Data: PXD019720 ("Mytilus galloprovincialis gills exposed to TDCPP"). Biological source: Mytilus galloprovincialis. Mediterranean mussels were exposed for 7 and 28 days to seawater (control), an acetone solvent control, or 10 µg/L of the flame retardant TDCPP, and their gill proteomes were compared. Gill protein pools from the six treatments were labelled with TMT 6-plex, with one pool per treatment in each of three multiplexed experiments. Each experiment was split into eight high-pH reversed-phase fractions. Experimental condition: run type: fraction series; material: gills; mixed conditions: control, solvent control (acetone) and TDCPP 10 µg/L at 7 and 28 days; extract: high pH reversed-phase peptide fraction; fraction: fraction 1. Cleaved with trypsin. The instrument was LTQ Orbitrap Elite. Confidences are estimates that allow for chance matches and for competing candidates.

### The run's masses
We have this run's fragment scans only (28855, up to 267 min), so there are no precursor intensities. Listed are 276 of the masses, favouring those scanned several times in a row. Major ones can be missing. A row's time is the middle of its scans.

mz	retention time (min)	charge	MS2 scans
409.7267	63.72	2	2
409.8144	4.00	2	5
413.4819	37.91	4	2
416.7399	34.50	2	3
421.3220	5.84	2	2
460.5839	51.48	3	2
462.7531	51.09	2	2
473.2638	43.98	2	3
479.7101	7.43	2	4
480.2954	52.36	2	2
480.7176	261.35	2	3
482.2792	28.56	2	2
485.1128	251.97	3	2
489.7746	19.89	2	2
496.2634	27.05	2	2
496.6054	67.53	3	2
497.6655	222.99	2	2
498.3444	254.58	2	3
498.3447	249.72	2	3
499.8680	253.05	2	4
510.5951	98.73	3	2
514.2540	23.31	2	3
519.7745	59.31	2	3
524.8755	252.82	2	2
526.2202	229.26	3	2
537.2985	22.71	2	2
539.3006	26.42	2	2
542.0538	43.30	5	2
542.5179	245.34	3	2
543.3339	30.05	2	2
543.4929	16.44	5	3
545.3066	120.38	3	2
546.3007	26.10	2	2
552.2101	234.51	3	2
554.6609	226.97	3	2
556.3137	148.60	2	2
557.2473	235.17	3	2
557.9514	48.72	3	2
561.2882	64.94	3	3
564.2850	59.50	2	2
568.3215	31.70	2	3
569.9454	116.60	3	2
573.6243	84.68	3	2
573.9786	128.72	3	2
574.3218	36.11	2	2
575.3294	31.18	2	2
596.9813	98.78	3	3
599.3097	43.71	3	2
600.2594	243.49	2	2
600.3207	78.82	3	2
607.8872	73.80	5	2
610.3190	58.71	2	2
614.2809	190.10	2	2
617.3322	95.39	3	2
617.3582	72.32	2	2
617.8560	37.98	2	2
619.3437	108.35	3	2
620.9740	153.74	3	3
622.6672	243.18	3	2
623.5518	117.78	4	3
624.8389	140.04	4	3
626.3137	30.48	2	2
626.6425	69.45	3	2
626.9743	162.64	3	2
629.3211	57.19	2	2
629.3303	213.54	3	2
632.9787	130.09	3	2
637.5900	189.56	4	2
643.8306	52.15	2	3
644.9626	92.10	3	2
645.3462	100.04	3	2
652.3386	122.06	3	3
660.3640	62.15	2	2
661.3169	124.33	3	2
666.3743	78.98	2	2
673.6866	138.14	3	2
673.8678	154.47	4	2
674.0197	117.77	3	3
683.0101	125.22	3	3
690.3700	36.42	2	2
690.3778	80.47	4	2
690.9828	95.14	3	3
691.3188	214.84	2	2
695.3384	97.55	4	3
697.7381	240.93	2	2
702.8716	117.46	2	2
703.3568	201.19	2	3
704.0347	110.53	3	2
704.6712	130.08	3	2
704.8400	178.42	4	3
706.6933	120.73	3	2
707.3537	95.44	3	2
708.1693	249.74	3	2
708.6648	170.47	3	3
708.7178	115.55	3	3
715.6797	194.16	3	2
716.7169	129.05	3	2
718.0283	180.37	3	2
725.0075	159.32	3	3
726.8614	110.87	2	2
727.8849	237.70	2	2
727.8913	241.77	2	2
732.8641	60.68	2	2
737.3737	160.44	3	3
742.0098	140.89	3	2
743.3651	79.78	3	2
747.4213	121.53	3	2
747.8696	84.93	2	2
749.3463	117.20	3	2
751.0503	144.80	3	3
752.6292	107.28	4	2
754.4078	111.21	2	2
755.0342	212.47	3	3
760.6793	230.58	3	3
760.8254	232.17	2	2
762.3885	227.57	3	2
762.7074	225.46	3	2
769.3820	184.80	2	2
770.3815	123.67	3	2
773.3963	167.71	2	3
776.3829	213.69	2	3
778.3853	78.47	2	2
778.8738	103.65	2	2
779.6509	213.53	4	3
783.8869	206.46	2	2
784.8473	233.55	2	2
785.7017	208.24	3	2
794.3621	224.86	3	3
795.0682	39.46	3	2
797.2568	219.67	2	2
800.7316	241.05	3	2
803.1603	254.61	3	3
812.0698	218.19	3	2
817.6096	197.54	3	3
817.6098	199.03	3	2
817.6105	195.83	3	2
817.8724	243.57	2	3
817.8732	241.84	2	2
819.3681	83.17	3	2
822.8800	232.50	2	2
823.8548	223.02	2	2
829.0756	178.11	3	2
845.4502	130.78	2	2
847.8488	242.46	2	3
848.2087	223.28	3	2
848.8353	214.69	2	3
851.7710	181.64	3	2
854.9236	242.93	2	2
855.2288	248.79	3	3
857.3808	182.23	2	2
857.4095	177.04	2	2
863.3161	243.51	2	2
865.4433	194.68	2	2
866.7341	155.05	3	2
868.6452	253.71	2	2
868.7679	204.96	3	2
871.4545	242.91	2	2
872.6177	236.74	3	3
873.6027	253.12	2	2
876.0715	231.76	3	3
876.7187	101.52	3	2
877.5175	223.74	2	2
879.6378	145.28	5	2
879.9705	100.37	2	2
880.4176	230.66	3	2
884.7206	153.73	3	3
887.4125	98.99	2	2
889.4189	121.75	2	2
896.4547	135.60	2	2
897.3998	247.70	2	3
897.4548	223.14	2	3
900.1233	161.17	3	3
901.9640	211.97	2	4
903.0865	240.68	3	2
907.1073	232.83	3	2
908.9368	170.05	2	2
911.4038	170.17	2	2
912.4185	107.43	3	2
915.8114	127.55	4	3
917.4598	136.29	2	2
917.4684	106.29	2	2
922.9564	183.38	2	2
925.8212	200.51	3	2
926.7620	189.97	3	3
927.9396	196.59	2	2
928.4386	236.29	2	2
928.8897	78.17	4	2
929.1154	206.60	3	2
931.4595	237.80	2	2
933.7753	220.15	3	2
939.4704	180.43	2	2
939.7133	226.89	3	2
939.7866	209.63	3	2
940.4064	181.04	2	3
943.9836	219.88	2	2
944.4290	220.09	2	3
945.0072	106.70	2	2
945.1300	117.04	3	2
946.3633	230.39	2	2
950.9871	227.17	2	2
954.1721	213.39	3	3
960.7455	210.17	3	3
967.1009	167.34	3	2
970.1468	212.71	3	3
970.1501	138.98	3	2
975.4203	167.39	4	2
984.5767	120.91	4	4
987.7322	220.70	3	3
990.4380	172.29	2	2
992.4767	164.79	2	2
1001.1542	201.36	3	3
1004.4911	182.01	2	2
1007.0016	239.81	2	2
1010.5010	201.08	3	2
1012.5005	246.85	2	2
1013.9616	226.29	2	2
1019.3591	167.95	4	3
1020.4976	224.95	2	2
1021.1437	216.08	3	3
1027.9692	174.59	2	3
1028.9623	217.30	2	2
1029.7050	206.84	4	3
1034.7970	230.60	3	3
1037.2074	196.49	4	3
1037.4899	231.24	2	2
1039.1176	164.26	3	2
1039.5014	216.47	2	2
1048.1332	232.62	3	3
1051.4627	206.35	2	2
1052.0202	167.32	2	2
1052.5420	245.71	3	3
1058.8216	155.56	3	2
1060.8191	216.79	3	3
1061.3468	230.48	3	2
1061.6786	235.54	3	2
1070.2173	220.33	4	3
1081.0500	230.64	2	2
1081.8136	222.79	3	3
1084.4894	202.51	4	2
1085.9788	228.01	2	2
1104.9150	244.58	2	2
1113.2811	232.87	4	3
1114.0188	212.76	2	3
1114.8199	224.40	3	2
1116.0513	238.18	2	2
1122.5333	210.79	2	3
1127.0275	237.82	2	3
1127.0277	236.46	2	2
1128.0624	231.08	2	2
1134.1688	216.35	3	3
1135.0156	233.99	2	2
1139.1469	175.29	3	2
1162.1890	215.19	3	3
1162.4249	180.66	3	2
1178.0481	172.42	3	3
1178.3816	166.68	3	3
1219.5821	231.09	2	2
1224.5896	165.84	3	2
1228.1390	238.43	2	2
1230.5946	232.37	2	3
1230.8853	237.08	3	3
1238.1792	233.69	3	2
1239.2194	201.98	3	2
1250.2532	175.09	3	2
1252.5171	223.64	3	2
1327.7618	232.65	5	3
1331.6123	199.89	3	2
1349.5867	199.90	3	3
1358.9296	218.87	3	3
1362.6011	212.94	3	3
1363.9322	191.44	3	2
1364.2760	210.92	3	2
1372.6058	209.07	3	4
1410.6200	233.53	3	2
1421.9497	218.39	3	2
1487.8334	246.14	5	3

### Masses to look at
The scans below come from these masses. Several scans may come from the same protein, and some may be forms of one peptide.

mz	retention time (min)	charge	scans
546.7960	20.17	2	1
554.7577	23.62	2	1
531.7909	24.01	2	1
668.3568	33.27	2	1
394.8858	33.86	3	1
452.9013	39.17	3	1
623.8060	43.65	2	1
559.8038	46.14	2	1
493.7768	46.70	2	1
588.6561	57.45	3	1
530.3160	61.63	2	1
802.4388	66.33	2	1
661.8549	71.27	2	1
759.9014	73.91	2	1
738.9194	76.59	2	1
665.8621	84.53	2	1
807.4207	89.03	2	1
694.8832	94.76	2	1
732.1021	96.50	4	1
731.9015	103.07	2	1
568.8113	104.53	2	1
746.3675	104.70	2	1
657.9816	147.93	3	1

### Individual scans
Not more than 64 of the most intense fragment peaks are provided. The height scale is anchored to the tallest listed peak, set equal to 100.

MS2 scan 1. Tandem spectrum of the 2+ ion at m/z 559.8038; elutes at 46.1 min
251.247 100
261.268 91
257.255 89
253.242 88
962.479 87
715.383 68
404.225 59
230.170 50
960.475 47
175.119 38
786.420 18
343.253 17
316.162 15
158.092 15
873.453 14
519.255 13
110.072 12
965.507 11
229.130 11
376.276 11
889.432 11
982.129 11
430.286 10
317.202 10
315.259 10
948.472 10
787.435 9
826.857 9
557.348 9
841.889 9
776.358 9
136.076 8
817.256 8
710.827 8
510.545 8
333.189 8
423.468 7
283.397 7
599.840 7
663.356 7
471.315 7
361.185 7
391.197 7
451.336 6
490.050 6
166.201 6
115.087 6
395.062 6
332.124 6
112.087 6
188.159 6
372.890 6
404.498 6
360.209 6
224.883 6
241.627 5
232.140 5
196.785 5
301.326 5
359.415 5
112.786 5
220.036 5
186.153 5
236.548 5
Assignment: (+229.16)-LQEDASAR
Certainty: high, 99%
From: Sperm flagellar protein 2 (MGAL_10B022787, A0A8B6BJV7)
Annotated peaks: 112.087 -> Imm-R-NH3, 158.092 -> y1-NH3, 175.119 -> y1, 229.130 -> y2-NH3, 230.170 -> whole tag, 315.259 -> a1, 316.162 -> y3-NH3, 333.189 -> y3, 343.253 -> b1, 404.225 -> y4, 471.315 -> b2, 519.255 -> y5, 715.383 -> b4, 776.358 -> y7, 786.420 -> b5, 873.453 -> b6

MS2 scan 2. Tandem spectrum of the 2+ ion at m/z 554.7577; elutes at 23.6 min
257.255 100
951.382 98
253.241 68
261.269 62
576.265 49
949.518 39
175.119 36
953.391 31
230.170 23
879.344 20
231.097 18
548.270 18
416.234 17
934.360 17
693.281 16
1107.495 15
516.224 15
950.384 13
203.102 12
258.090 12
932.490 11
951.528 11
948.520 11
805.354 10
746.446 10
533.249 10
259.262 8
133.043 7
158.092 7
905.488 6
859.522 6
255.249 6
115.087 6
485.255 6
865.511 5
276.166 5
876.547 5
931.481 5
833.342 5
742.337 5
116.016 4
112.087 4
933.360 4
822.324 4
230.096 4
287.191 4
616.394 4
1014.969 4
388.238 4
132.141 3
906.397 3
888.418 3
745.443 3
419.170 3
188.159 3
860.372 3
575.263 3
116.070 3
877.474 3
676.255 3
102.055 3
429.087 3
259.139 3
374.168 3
Assignment: (+229.16)-GEC(+57.02)PC(+57.02)TR
Certainty: high, 98%
From: Agrin (MGAL_10B025405, A0A8B6BVN2)
Annotated peaks: 102.055 -> Imm-E, 112.087 -> Imm-R-NH3, 133.043 -> Imm-C(cam), 158.092 -> y1-NH3, 175.119 -> y1, 230.170 -> whole tag, 259.139 -> y2-NH3, 276.166 -> y2, 287.191 -> b1, 388.238 -> a2, 416.234 -> b2, 419.170 -> y3-NH3, 516.224 -> y4-NH3, 533.249 -> y4, 548.270 -> a3, 576.265 -> b3, 676.255 -> y5-NH3, 693.281 -> y5, 805.354 -> a5, 822.324 -> y6, 833.342 -> b5

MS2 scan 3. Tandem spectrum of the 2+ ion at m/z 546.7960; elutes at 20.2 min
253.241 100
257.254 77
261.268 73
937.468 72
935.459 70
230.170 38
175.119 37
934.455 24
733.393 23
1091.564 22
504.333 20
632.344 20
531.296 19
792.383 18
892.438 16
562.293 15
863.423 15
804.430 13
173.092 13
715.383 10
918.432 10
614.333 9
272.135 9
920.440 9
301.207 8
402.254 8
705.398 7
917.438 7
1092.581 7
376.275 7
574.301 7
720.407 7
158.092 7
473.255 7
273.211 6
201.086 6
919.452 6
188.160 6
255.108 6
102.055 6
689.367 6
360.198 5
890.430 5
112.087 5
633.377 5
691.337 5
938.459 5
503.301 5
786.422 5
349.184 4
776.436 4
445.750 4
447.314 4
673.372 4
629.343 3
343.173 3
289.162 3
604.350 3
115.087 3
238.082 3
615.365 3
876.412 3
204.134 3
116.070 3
Assignment: (+229.16)-ATQ(+0.98)TTANR
Certainty: high, 99%
From: Integrin beta (MGAL_10B063818, A0A8B6D8N2)
Annotated peaks: 112.087 -> Imm-R-NH3, 158.092 -> y1-NH3, 175.119 -> y1, 230.170 -> whole tag, 272.135 -> y2-NH3, 273.211 -> a1, 289.162 -> y2, 301.207 -> b1, 343.173 -> y3-NH3, 360.198 -> y3, 402.254 -> b2, 503.301 -> a3, 531.296 -> b3, 562.293 -> y5, 604.350 -> a4, 614.333 -> b4-H2O, 632.344 -> b4, 691.337 -> y6, 705.398 -> a5, 715.383 -> b5-H2O, 733.393 -> b5, 776.436 -> a6, 786.422 -> b6-H2O, 792.383 -> y7, 804.430 -> b6, 1092.581 -> parent

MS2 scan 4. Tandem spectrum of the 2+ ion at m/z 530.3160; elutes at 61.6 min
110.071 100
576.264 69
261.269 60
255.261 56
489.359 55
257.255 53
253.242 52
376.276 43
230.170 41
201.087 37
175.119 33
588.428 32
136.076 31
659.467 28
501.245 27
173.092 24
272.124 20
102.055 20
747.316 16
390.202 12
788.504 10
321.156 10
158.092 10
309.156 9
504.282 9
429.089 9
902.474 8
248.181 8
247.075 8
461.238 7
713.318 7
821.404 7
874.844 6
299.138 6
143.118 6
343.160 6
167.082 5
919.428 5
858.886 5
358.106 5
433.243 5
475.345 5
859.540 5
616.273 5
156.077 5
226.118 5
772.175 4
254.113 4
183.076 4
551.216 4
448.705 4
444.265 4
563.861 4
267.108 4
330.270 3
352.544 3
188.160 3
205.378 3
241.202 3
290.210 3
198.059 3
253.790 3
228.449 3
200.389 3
Assignment: none found

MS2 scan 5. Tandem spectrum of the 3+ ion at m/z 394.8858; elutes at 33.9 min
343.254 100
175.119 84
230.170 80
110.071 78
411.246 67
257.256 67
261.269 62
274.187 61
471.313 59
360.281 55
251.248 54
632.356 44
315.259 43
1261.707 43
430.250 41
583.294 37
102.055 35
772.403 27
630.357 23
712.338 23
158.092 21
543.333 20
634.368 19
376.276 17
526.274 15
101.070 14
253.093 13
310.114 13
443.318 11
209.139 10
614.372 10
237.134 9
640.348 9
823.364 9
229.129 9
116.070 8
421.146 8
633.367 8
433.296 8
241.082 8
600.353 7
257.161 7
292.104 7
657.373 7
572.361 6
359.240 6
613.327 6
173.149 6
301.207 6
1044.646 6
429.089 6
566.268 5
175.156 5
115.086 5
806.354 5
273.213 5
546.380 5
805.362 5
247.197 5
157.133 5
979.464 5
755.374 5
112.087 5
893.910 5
Assignment: (+229.16)-LQEGDHVR
Certainty: high, 99%
From: B box-type domain-containing protein (MGAL_10B070757, A0A8B6FTZ3)
Annotated peaks: 101.070 -> Imm-Q, 102.055 -> Imm-E, 110.071 -> Imm-H, 112.087 -> Imm-R-NH3, 158.092 -> y1-NH3, 175.119 -> y1, 209.139 -> HV-CO internal, 230.170 -> whole tag, 237.134 -> HV internal, 253.093 -> DH internal, 257.161 -> y2-NH3, 274.187 -> y2, 310.114 -> GDH internal, 315.259 -> a1, 343.254 -> b1, 411.246 -> y3, 443.318 -> a2, 471.313 -> b2, 526.274 -> y4, 566.268 -> y5-NH3, 572.361 -> a3, 583.294 -> y5, 600.353 -> b3, 640.348 -> b4-NH3, 657.373 -> b4, 712.338 -> y6, 755.374 -> b5-NH3, 772.403 -> b5, 823.364 -> y7-NH3

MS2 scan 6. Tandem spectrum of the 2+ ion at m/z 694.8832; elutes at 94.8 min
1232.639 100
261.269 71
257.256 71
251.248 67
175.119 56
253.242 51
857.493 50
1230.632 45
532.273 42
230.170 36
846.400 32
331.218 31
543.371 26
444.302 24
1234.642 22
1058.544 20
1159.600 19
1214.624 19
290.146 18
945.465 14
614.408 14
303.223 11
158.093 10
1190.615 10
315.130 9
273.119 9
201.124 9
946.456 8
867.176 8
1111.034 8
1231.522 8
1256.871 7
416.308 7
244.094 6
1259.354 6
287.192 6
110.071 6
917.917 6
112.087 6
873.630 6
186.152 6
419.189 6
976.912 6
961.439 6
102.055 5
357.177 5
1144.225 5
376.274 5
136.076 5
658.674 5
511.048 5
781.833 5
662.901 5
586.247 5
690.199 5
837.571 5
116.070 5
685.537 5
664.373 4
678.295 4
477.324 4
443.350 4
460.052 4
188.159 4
Assignment: (+229.16)-TIVAQDIEDR
Certainty: high, 99%
From: RING-type domain-containing protein (MGAL_10B009429, A0A8B6DVR2)
Annotated peaks: 102.055 -> Imm-E, 112.087 -> Imm-R-NH3, 158.093 -> y1-NH3, 175.119 -> y1, 230.170 -> whole tag, 273.119 -> y2-NH3, 290.146 -> y2, 303.223 -> a1, 315.130 -> AQD internal, 331.218 -> b1, 357.177 -> QDI internal, 416.308 -> a2, 419.189 -> y3, 444.302 -> b2, 532.273 -> y4, 543.371 -> b3, 614.408 -> b4, 846.400 -> y7, 857.493 -> b6, 945.465 -> y8, 1058.544 -> y9

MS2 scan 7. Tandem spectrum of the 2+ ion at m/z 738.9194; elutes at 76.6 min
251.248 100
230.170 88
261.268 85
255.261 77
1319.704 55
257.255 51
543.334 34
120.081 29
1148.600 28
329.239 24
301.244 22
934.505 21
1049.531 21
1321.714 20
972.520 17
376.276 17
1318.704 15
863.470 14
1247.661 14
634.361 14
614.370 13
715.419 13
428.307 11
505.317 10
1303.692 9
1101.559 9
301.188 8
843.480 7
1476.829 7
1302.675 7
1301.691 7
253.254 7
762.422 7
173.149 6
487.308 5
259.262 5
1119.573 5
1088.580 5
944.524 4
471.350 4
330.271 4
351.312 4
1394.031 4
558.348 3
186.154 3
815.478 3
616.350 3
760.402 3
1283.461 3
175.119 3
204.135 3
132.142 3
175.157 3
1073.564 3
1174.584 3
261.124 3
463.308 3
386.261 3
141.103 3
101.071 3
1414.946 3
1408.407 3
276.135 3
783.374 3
Assignment: (+229.16)-VVDATQEEK(+229.16)
Certainty: high, 99%
From: Sperm flagellar protein 2 (MGAL_10B022787, A0A8B6BJV7)
Annotated peaks: 101.071 -> Imm-Q, 230.170 -> whole tag, 301.244 -> a1, 329.239 -> b1, 376.276 -> y1, 428.307 -> b2, 487.308 -> y2-H2O, 505.317 -> y2, 543.334 -> b3, 614.370 -> b4, 616.350 -> y3-H2O, 634.361 -> y3, 715.419 -> b5, 762.422 -> y4, 815.478 -> a6, 843.480 -> b6, 863.470 -> y5, 934.505 -> y6, 944.524 -> a7, 972.520 -> b7, 1049.531 -> y7, 1073.564 -> a8, 1101.559 -> b8, 1148.600 -> y8, 1476.829 -> parent

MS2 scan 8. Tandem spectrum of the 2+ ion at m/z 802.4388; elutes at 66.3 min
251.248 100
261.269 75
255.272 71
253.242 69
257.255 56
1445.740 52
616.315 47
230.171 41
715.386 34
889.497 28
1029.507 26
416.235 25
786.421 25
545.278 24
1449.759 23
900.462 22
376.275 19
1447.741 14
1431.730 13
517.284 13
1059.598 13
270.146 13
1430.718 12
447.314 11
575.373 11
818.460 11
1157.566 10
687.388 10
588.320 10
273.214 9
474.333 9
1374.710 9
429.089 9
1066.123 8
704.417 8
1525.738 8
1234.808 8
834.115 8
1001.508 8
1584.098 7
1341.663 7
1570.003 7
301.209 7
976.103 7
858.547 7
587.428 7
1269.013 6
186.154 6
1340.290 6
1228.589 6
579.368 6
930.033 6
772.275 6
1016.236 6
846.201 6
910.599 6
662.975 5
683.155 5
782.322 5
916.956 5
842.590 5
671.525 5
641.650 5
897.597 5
Assignment: (+229.16)-ADEAVANEQAK(+229.16)
Certainty: high, 99%
From: Dynein heavy chain, axonemal (MGAL_10B002920, A0A8B6BVQ6)
Annotated peaks: 230.171 -> whole tag, 273.214 -> a1, 301.209 -> b1, 376.275 -> y1, 416.235 -> b2, 447.314 -> y2, 517.284 -> a3, 545.278 -> b3, 575.373 -> y3, 588.320 -> a4, 616.315 -> b4, 687.388 -> y4-NH3, 704.417 -> y4, 715.386 -> b5, 786.421 -> b6, 818.460 -> y5, 889.497 -> y6, 900.462 -> b7, 1001.508 -> a8, 1029.507 -> b8, 1059.598 -> y8, 1157.566 -> b9

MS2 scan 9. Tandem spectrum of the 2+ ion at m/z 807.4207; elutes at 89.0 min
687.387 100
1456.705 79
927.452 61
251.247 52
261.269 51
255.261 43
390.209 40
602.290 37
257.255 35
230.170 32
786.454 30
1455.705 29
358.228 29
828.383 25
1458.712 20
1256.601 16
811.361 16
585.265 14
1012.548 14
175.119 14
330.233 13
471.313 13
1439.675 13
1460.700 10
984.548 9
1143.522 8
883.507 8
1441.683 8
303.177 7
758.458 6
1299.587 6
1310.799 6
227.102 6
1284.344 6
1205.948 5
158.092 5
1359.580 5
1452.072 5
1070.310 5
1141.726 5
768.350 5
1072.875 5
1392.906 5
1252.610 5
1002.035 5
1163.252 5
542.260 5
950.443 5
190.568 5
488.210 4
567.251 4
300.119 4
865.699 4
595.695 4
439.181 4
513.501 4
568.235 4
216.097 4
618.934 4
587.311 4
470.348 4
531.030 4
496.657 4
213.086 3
Assignment: (+229.16)-QLTDVPEPDSQR
Certainty: high, 99%
From: Cytochrome P450, family 20, subfamily A (MGAL_10B066262, A0A8B6EUB2)
Annotated peaks: 158.092 -> y1-NH3, 175.119 -> y1, 213.086 -> PD internal, 216.097 -> SQ internal, 227.102 -> PE internal, 230.170 -> whole tag, 300.119 -> PDS internal, 303.177 -> y2, 330.233 -> a1, 358.228 -> b1, 390.209 -> y3, 439.181 -> PEPD internal, 471.313 -> b2, 488.210 -> y4-NH3, 585.265 -> y5-NH3, 602.290 -> y5, 687.387 -> b4, 758.458 -> a5, 786.454 -> b5, 811.361 -> y7-NH3, 828.383 -> y7, 883.507 -> b6, 927.452 -> y8, 984.548 -> a7, 1012.548 -> b7, 1143.522 -> y10, 1256.601 -> y11

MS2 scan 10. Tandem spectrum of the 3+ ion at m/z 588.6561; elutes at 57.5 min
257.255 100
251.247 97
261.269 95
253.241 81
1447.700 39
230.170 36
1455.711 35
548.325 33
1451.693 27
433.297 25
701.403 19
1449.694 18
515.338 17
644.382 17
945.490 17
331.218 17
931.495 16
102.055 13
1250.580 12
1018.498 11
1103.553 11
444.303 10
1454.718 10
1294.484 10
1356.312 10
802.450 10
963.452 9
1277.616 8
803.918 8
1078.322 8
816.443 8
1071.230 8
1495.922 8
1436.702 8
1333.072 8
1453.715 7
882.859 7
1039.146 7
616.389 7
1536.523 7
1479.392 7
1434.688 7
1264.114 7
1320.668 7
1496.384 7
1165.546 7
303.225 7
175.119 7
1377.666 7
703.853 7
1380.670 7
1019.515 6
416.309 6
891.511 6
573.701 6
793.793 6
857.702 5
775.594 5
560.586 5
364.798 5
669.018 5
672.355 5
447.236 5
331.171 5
Assignment: (+229.16)-TLAEGTEERDGK(+229.16)
Certainty: high, 99%
From: Peptidyl-prolyl cis-trans isomerase (MGAL_10B022338, A0A8B6C6Z2)
Annotated peaks: 102.055 -> Imm-E, 230.170 -> whole tag, 303.225 -> a1, 331.218 -> b1, 416.309 -> a2, 433.297 -> y2, 444.303 -> b2, 515.338 -> b3, 548.325 -> y3, 616.389 -> a4, 644.382 -> b4, 701.403 -> b5, 802.450 -> b6, 816.443 -> y5-NH3, 931.495 -> b7, 945.490 -> y6-NH3, 1103.553 -> y8-NH3, 1320.668 -> y10

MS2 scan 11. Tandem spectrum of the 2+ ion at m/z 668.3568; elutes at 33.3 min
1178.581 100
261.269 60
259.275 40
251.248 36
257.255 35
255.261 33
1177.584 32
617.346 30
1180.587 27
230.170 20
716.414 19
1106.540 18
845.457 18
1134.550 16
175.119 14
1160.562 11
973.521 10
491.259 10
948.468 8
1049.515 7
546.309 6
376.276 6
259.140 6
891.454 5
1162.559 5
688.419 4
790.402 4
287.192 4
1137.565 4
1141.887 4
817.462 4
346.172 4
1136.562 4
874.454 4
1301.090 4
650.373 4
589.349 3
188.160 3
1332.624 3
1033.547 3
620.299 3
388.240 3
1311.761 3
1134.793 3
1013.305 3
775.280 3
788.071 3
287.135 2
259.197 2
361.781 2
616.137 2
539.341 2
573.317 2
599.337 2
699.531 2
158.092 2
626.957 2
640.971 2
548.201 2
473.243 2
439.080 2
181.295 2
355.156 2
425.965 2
Assignment: (+229.16)-GTGTAVEQSTR
Certainty: high, 99%
From: L-gulonate 3-dehydrogenase (MGAL_10B068546, A0A8B6BG73)
Annotated peaks: 158.092 -> y1-NH3, 175.119 -> y1, 230.170 -> whole tag, 259.140 -> y2-NH3, 259.197 -> a1, 287.192 -> b1, 346.172 -> y3-NH3, 388.240 -> b2, 473.243 -> y4-H2O, 491.259 -> y4, 546.309 -> b4, 589.349 -> a5, 599.337 -> b5-H2O, 617.346 -> b5, 620.299 -> y5, 688.419 -> a6, 716.414 -> b6, 790.402 -> y7, 817.462 -> a7, 845.457 -> b7, 891.454 -> y8, 948.468 -> y9, 973.521 -> b8, 1049.515 -> y10

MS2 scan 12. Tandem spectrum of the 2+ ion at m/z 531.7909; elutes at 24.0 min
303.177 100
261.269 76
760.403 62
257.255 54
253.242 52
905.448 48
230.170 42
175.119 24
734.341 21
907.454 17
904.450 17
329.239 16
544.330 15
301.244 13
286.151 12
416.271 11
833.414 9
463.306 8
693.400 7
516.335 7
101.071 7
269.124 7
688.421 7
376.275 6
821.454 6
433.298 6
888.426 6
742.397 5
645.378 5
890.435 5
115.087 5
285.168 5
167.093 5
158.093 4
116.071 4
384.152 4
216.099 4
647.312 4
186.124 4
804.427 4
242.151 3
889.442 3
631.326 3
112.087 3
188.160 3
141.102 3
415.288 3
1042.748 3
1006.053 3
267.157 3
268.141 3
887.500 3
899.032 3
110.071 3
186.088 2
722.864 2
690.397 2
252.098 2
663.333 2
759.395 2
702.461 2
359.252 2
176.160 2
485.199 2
Assignment: (+229.16)-VSQTDQR
Certainty: high, 99%
From: Integrin beta (MGAL_10B063818, A0A8B6D8N2)
Annotated peaks: 101.071 -> Imm-Q, 112.087 -> Imm-R-NH3, 158.093 -> y1-NH3, 175.119 -> y1, 230.170 -> whole tag, 285.168 -> y2-H2O, 286.151 -> y2-NH3, 301.244 -> a1, 303.177 -> y2, 329.239 -> b1, 416.271 -> b2, 516.335 -> a3, 544.330 -> b3, 645.378 -> b4, 647.312 -> y5, 734.341 -> y6, 742.397 -> b5-H2O, 760.403 -> b5

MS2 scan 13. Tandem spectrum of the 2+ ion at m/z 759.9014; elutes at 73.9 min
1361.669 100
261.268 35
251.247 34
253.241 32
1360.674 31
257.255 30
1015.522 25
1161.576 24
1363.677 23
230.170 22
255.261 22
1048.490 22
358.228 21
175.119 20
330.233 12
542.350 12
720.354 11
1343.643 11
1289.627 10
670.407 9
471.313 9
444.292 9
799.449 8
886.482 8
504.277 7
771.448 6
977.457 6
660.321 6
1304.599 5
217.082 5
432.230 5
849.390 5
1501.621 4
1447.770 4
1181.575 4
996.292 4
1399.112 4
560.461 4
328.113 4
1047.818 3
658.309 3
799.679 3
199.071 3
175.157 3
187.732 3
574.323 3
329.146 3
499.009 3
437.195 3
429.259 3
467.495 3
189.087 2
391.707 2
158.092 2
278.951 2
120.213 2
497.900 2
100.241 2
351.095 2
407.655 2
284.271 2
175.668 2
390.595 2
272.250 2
Assignment: (+229.16)-QLAQESEISER
Certainty: high, 99%
From: Nuclear pore complex protein Nup153 (MGAL_10B086881, A0A8B6H8V2)
Annotated peaks: 158.092 -> y1-NH3, 175.119 -> y1, 230.170 -> whole tag, 329.146 -> AQE internal, 330.233 -> a1, 358.228 -> b1, 471.313 -> b2, 504.277 -> y4, 542.350 -> b3, 670.407 -> b4, 720.354 -> y6, 799.449 -> b5, 849.390 -> y7, 886.482 -> b6, 977.457 -> y8, 1015.522 -> b7, 1048.490 -> y9, 1161.576 -> y10

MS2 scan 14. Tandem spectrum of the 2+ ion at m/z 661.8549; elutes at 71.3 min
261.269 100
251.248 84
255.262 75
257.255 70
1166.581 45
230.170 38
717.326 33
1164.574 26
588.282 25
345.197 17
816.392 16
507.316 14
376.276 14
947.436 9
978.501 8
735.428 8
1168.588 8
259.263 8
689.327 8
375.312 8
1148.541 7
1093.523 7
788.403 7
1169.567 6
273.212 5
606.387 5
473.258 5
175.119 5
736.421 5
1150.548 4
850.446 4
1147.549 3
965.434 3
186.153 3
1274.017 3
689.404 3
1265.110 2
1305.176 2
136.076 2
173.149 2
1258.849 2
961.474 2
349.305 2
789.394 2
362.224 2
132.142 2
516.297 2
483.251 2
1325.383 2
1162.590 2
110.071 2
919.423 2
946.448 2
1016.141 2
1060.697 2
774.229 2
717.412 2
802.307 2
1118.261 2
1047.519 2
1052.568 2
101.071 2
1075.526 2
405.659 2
Assignment: (+229.16)-DQDEVMK(+229.16)
Certainty: high, 99%
From: VWFA domain-containing protein (MGAL_10B053114, A0A8B6EJF4)
Annotated peaks: 101.071 -> Imm-Q, 230.170 -> whole tag, 345.197 -> b1, 376.276 -> y1, 473.258 -> b2, 507.316 -> y2, 588.282 -> b3, 606.387 -> y3, 689.327 -> a4, 717.326 -> b4, 717.412 -> y4-H2O, 735.428 -> y4, 788.403 -> a5, 816.392 -> b5, 947.436 -> b6

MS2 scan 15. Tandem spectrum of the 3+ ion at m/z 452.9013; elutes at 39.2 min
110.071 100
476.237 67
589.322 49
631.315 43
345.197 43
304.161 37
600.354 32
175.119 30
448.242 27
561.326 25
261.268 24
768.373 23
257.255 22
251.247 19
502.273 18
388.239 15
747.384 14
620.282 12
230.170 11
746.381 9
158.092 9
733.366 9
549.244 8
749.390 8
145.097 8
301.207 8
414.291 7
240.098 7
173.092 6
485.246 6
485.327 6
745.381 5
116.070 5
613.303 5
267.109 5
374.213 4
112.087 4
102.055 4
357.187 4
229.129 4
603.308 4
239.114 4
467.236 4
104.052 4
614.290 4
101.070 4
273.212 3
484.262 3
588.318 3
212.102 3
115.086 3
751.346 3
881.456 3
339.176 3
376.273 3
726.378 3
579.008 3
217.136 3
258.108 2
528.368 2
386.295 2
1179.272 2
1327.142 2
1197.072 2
Assignment: (+229.16)-DMIHEQQAR
Certainty: high, 99%
From: Growth factor receptor-binding protein 2 (MGAL_10B069296, A0A8B6FJI3)
Annotated peaks: 101.070 -> Imm-Q, 102.055 -> Imm-E, 104.052 -> Imm-M, 110.071 -> Imm-H, 112.087 -> Imm-R-NH3, 158.092 -> y1-NH3, 175.119 -> y1, 229.129 -> y2-NH3, 230.170 -> whole tag, 239.114 -> HE-CO internal, 240.098 -> EQ-H2O internal, 258.108 -> EQ internal, 267.109 -> HE internal, 345.197 -> b1, 357.187 -> y3-NH3, 374.213 -> y3, 448.242 -> a2, 476.237 -> b2, 484.262 -> y4-H2O, 485.246 -> y4-NH3, 502.273 -> y4, 561.326 -> a3, 589.322 -> b3, 613.303 -> y5-H2O, 614.290 -> y5-NH3, 631.315 -> y5, 726.378 -> b4, 751.346 -> y6-NH3, 768.373 -> y6, 881.456 -> y7

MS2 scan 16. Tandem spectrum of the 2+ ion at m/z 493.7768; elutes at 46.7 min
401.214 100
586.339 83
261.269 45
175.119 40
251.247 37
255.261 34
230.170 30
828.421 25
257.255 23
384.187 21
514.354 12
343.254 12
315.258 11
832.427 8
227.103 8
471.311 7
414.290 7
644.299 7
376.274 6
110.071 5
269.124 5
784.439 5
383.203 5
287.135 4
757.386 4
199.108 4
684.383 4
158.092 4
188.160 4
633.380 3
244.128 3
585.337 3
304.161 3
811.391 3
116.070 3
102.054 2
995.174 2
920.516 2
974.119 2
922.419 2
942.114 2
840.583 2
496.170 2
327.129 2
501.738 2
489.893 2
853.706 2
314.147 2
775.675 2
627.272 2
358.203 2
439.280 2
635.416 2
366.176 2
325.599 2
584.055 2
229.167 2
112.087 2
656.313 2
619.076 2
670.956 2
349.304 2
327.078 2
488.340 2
Assignment: (+229.16)-IAGDPER
Certainty: fairly high, 95%
From: VWFA domain-containing protein (MGAL_10B053114, A0A8B6EJF4)
Annotated peaks: 102.054 -> Imm-E, 112.087 -> Imm-R-NH3, 158.092 -> y1-NH3, 175.119 -> y1, 199.108 -> PE-CO internal, 227.103 -> PE internal, 230.170 -> whole tag, 287.135 -> y5²⁺, 304.161 -> y2, 315.258 -> a1, 343.254 -> b1, 383.203 -> y3-H2O, 384.187 -> y3-NH3, 401.214 -> y3, 414.290 -> b2, 471.311 -> b3, 586.339 -> b4, 627.272 -> y6-NH3, 644.299 -> y6

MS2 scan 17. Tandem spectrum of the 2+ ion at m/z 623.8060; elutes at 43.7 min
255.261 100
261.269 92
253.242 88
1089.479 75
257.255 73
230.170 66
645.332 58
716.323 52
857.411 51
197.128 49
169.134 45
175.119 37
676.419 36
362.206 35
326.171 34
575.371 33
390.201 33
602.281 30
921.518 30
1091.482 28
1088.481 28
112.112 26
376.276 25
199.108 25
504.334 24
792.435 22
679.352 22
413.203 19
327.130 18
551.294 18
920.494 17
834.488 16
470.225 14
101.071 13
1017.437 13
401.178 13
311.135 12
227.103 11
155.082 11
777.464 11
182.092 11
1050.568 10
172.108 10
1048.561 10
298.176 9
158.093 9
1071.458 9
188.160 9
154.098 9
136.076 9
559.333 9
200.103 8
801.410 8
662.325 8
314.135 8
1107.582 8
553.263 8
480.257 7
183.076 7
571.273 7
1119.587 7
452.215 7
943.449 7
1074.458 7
Assignment: (+229.16)-C(+57.02)PDNINER
Certainty: high, 98%
From: Integrin beta (MGAL_10B063818, A0A8B6D8N2)
Annotated peaks: 158.093 -> y1-NH3, 175.119 -> y1, 230.170 -> whole tag, 327.130 -> PDN internal, 362.206 -> a1, 390.201 -> b1, 401.178 -> y3-NH3, 602.281 -> b3, 645.332 -> y5, 716.323 -> b4, 857.411 -> y7, 943.449 -> b6

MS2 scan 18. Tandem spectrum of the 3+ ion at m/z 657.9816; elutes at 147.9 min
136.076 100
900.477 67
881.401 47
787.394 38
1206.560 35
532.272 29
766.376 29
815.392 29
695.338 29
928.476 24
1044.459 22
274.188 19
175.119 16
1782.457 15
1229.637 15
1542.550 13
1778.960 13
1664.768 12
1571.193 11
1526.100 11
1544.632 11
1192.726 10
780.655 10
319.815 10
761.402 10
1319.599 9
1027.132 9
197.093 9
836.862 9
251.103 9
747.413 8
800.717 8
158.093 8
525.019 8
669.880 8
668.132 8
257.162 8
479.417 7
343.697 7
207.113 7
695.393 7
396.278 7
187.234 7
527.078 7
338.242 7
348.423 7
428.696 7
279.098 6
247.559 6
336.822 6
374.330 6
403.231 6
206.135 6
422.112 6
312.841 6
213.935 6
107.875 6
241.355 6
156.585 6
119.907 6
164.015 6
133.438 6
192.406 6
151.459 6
Assignment: (+42.01)-TAIDRESIYDAYEEVR
Certainty: high, 99%
From: ADF-H domain-containing protein (MGAL_10B009277, A0A8B6CEA7)
Annotated peaks: 136.076 -> Imm-Y, 158.093 -> y1-NH3, 175.119 -> y1, 197.093 -> b2-H2O, 251.103 -> YD-CO internal, 257.162 -> y2-NH3, 274.188 -> y2, 279.098 -> YD internal, 403.231 -> y3, 532.272 -> y4, 695.338 -> y5, 766.376 -> y6, 787.394 -> a7, 815.392 -> b7, 881.401 -> y7, 900.477 -> a8, 928.476 -> b8, 1044.459 -> y8, 1206.560 -> b10

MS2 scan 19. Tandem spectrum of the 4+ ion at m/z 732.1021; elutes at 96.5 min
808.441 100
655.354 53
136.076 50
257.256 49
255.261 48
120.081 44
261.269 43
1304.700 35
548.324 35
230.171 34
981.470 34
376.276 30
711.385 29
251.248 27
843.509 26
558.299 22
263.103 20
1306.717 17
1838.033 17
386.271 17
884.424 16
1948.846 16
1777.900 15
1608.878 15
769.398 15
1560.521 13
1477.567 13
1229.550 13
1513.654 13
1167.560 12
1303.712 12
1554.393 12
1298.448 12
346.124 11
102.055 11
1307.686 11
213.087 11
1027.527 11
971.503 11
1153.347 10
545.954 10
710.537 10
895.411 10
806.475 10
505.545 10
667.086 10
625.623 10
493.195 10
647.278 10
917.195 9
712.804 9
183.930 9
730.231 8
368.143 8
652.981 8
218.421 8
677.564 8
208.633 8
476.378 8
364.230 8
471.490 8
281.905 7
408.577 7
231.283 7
Assignment: (+229.16)-RPPPEPTQEEFYEDPDNPPQTGR
Certainty: fairly high, 90%
From: SAM domain-containing protein (MGAL_10B024937, A0A8B6DPV0)
Annotated peaks: 102.055 -> Imm-E, 120.081 -> Imm-F, 136.076 -> Imm-Y, 230.171 -> whole tag, 386.271 -> b1, 558.299 -> y5, 655.354 -> y6, 769.398 -> y7, 806.475 -> b5, 884.424 -> y8, 981.470 -> y9

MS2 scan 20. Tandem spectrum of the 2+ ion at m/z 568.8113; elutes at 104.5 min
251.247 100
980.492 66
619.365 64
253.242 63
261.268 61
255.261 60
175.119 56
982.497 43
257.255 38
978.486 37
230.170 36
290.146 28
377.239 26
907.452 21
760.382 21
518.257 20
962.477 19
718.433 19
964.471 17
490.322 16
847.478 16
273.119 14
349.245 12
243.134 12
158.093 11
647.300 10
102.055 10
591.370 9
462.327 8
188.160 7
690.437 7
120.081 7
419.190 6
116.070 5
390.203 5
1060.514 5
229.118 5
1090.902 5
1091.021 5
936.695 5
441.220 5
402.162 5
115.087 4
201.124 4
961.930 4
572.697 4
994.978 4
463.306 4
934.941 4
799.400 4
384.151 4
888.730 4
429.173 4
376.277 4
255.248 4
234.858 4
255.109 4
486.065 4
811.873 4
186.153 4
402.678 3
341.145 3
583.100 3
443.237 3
Assignment: (+229.16)-FLEDLDR
Certainty: low, 50%
From: Uncharacterized protein (MGAL_10B063715, A0A8B6DH93), if the peptide is right
Annotated peaks: 102.055 -> Imm-E, 120.081 -> Imm-F, 158.093 -> y1-NH3, 175.119 -> y1, 230.170 -> whole tag, 273.119 -> y2-NH3, 290.146 -> y2, 349.245 -> a1, 377.239 -> b1, 462.327 -> a2, 490.322 -> b2, 518.257 -> y4, 591.370 -> a3, 619.365 -> b3, 647.300 -> y5, 760.382 -> y6, 847.478 -> b5

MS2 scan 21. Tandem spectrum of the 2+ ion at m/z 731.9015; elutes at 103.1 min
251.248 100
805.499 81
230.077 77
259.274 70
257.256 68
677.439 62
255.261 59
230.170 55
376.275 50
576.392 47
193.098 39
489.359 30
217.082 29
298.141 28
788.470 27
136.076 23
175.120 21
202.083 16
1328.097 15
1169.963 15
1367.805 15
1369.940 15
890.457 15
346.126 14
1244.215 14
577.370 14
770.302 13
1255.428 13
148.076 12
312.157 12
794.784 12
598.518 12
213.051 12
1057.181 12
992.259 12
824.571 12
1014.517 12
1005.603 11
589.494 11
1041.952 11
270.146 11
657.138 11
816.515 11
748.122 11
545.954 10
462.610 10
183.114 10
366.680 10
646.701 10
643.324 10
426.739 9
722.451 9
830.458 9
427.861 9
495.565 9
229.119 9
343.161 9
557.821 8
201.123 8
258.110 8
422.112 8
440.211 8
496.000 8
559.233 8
Assignment: DNLDTVQTSLK(+229.16)
Certainty: high, 99%
From: Eukaryotic translation initiation factor 3 subunit M (MGAL_10B009980, A0A8B6FAS4)
Annotated peaks: 202.083 -> a2, 213.051 -> b2-NH3, 230.077 -> b2, 230.170 -> whole tag, 343.161 -> b3, 376.275 -> y1, 489.359 -> y2, 559.233 -> b5, 576.392 -> y3, 677.439 -> y4, 788.470 -> y5-NH3, 805.499 -> y5

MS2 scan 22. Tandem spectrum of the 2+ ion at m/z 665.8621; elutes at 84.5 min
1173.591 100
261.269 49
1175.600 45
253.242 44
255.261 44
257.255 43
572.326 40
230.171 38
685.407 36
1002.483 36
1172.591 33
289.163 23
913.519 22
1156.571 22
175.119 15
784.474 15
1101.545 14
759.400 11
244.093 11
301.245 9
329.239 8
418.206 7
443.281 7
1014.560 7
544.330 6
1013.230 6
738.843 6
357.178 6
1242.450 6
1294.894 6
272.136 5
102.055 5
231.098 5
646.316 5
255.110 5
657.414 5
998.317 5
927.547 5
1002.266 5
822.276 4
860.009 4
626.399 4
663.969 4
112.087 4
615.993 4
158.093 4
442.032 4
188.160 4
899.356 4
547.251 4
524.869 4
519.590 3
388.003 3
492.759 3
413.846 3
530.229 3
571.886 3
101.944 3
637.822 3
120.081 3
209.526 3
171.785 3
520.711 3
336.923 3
Assignment: (+229.16)-VNEIVEENR
Certainty: high, 99%
From: Coiled-coil-helix-coiled-coil-helix domain-containing protein 7 (MGAL_10B065794, A0A8B6EIN7)
Annotated peaks: 102.055 -> Imm-E, 112.087 -> Imm-R-NH3, 158.093 -> y1-NH3, 175.119 -> y1, 230.171 -> whole tag, 272.136 -> y2-NH3, 289.163 -> y2, 301.245 -> a1, 329.239 -> b1, 357.178 -> NEI internal, 418.206 -> y3, 443.281 -> b2, 544.330 -> a3, 547.251 -> y4, 572.326 -> b3, 646.316 -> y5, 657.414 -> a4, 685.407 -> b4, 759.400 -> y6, 784.474 -> b5, 913.519 -> b6, 1002.483 -> y8

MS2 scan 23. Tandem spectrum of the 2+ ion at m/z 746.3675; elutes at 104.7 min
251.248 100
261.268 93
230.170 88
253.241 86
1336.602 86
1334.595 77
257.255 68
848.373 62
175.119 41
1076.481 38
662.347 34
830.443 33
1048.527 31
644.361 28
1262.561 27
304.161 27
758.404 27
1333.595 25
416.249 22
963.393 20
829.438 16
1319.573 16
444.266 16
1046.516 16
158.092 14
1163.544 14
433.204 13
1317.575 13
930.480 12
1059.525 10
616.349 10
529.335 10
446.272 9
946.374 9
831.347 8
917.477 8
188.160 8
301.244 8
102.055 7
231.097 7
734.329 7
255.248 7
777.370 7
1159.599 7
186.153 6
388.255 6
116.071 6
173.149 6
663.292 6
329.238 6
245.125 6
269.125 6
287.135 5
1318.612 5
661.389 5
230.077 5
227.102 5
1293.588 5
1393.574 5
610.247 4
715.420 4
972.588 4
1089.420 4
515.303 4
Assignment: (+229.16)-WLDNATEEER
Certainty: high, 99%
From: Uncharacterized protein (MGAL_10B033650, A0A8B6G177)
Annotated peaks: 102.055 -> Imm-E, 158.092 -> y1-NH3, 175.119 -> y1, 230.170 -> whole tag, 287.135 -> y2-NH3, 304.161 -> y2, 388.255 -> a1, 416.249 -> b1, 433.204 -> y3, 529.335 -> b2, 644.361 -> b3, 663.292 -> y5, 734.329 -> y6, 758.404 -> b4, 829.438 -> b5, 831.347 -> y7-NH3, 848.373 -> y7, 930.480 -> b6, 946.374 -> y8-NH3, 963.393 -> y8, 1059.525 -> b7, 1076.481 -> y9
Another precursor seems to contribute: (+229.16)-VDATVDSELASR, 2+, precursor 746.40. Ions: 444.266 -> b2, 446.272 -> y4, 515.303 -> b3, 616.349 -> b4, 662.347 -> y6, 715.420 -> b5, 777.370 -> y7, 830.443 -> b6, 917.477 -> b7, 1046.516 -> b8, 1048.527 -> y10, 1159.599 -> b9, 1163.544 -> y11

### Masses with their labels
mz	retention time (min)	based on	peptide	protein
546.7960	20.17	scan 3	(+229.16)-ATQ(+0.98)TTANR	Integrin beta (A0A8B6D8N2)
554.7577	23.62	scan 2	(+229.16)-GEC(+57.02)PC(+57.02)TR	Agrin (A0A8B6BVN2)
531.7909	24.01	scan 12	(+229.16)-VSQTDQR	Integrin beta (A0A8B6D8N2)
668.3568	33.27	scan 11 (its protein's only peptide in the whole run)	(+229.16)-GTGTAVEQSTR	L-gulonate 3-dehydrogenase (A0A8B6BG73) (rests on one peptide)
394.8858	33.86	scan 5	(+229.16)-LQEGDHVR	B box-type domain-containing protein (A0A8B6FTZ3)
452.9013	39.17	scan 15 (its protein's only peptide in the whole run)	(+229.16)-DMIHEQQAR	Growth factor receptor-binding protein 2 (A0A8B6FJI3) (rests on one peptide)
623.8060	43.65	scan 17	(+229.16)-C(+57.02)PDNINER	Integrin beta (A0A8B6D8N2)
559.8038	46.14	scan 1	(+229.16)-LQEDASAR	Sperm flagellar protein 2 (A0A8B6BJV7)
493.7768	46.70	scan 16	(+229.16)-IAGDPER	VWFA domain-containing protein (A0A8B6EJF4)
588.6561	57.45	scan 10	(+229.16)-TLAEGTEERDGK(+229.16)	Peptidyl-prolyl cis-trans isomerase (A0A8B6C6Z2)
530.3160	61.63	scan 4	unassigned	-
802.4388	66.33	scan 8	(+229.16)-ADEAVANEQAK(+229.16)	Dynein heavy chain, axonemal (A0A8B6BVQ6)
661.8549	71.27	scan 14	(+229.16)-DQDEVMK(+229.16)	VWFA domain-containing protein (A0A8B6EJF4)
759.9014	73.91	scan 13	(+229.16)-QLAQESEISER	Nuclear pore complex protein Nup153 (A0A8B6H8V2)
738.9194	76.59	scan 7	(+229.16)-VVDATQEEK(+229.16)	Sperm flagellar protein 2 (A0A8B6BJV7)
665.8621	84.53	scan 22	(+229.16)-VNEIVEENR	Coiled-coil-helix-coiled-coil-helix domain-containing protein 7 (A0A8B6EIN7)
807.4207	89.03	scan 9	(+229.16)-QLTDVPEPDSQR	Cytochrome P450, family 20, subfamily A (A0A8B6EUB2)
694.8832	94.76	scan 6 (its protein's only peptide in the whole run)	(+229.16)-TIVAQDIEDR	RING-type domain-containing protein (A0A8B6DVR2) (rests on one peptide)
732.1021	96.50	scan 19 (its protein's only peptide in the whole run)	(+229.16)-RPPPEPTQEEFYEDPDNPPQTGR	SAM domain-containing protein (A0A8B6DPV0) (rests on one peptide)
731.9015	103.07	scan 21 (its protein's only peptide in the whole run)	DNLDTVQTSLK(+229.16)	Eukaryotic translation initiation factor 3 subunit M (A0A8B6FAS4) (rests on one peptide)
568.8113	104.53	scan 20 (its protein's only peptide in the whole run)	(+229.16)-FLEDLDR (uncertain)	Uncharacterized protein (A0A8B6DH93), if the peptide is right (rests on one peptide)
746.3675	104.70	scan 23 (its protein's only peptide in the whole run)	(+229.16)-WLDNATEEER	Uncharacterized protein (A0A8B6G177) (rests on one peptide)
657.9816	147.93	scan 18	(+42.01)-TAIDRESIYDAYEEVR	ADF-H domain-containing protein (A0A8B6CEA7)

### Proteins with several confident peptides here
- Scans 1 and 7: 2 peptides of Sperm flagellar protein 2 (MGAL_10B022787, A0A8B6BJV7). These scans cover residues 299-306 and 865-873 of its 1887 residues.
- Scans 3, 12 and 17: 3 peptides of Integrin beta (MGAL_10B063818, A0A8B6D8N2). These scans cover residues 415-422, 588-594 and 619-626 of its 993 residues.
- Scans 14 and 16: 2 peptides of VWFA domain-containing protein (MGAL_10B053114, A0A8B6EJF4). These scans cover residues 178-184 and 290-296 of its 432 residues.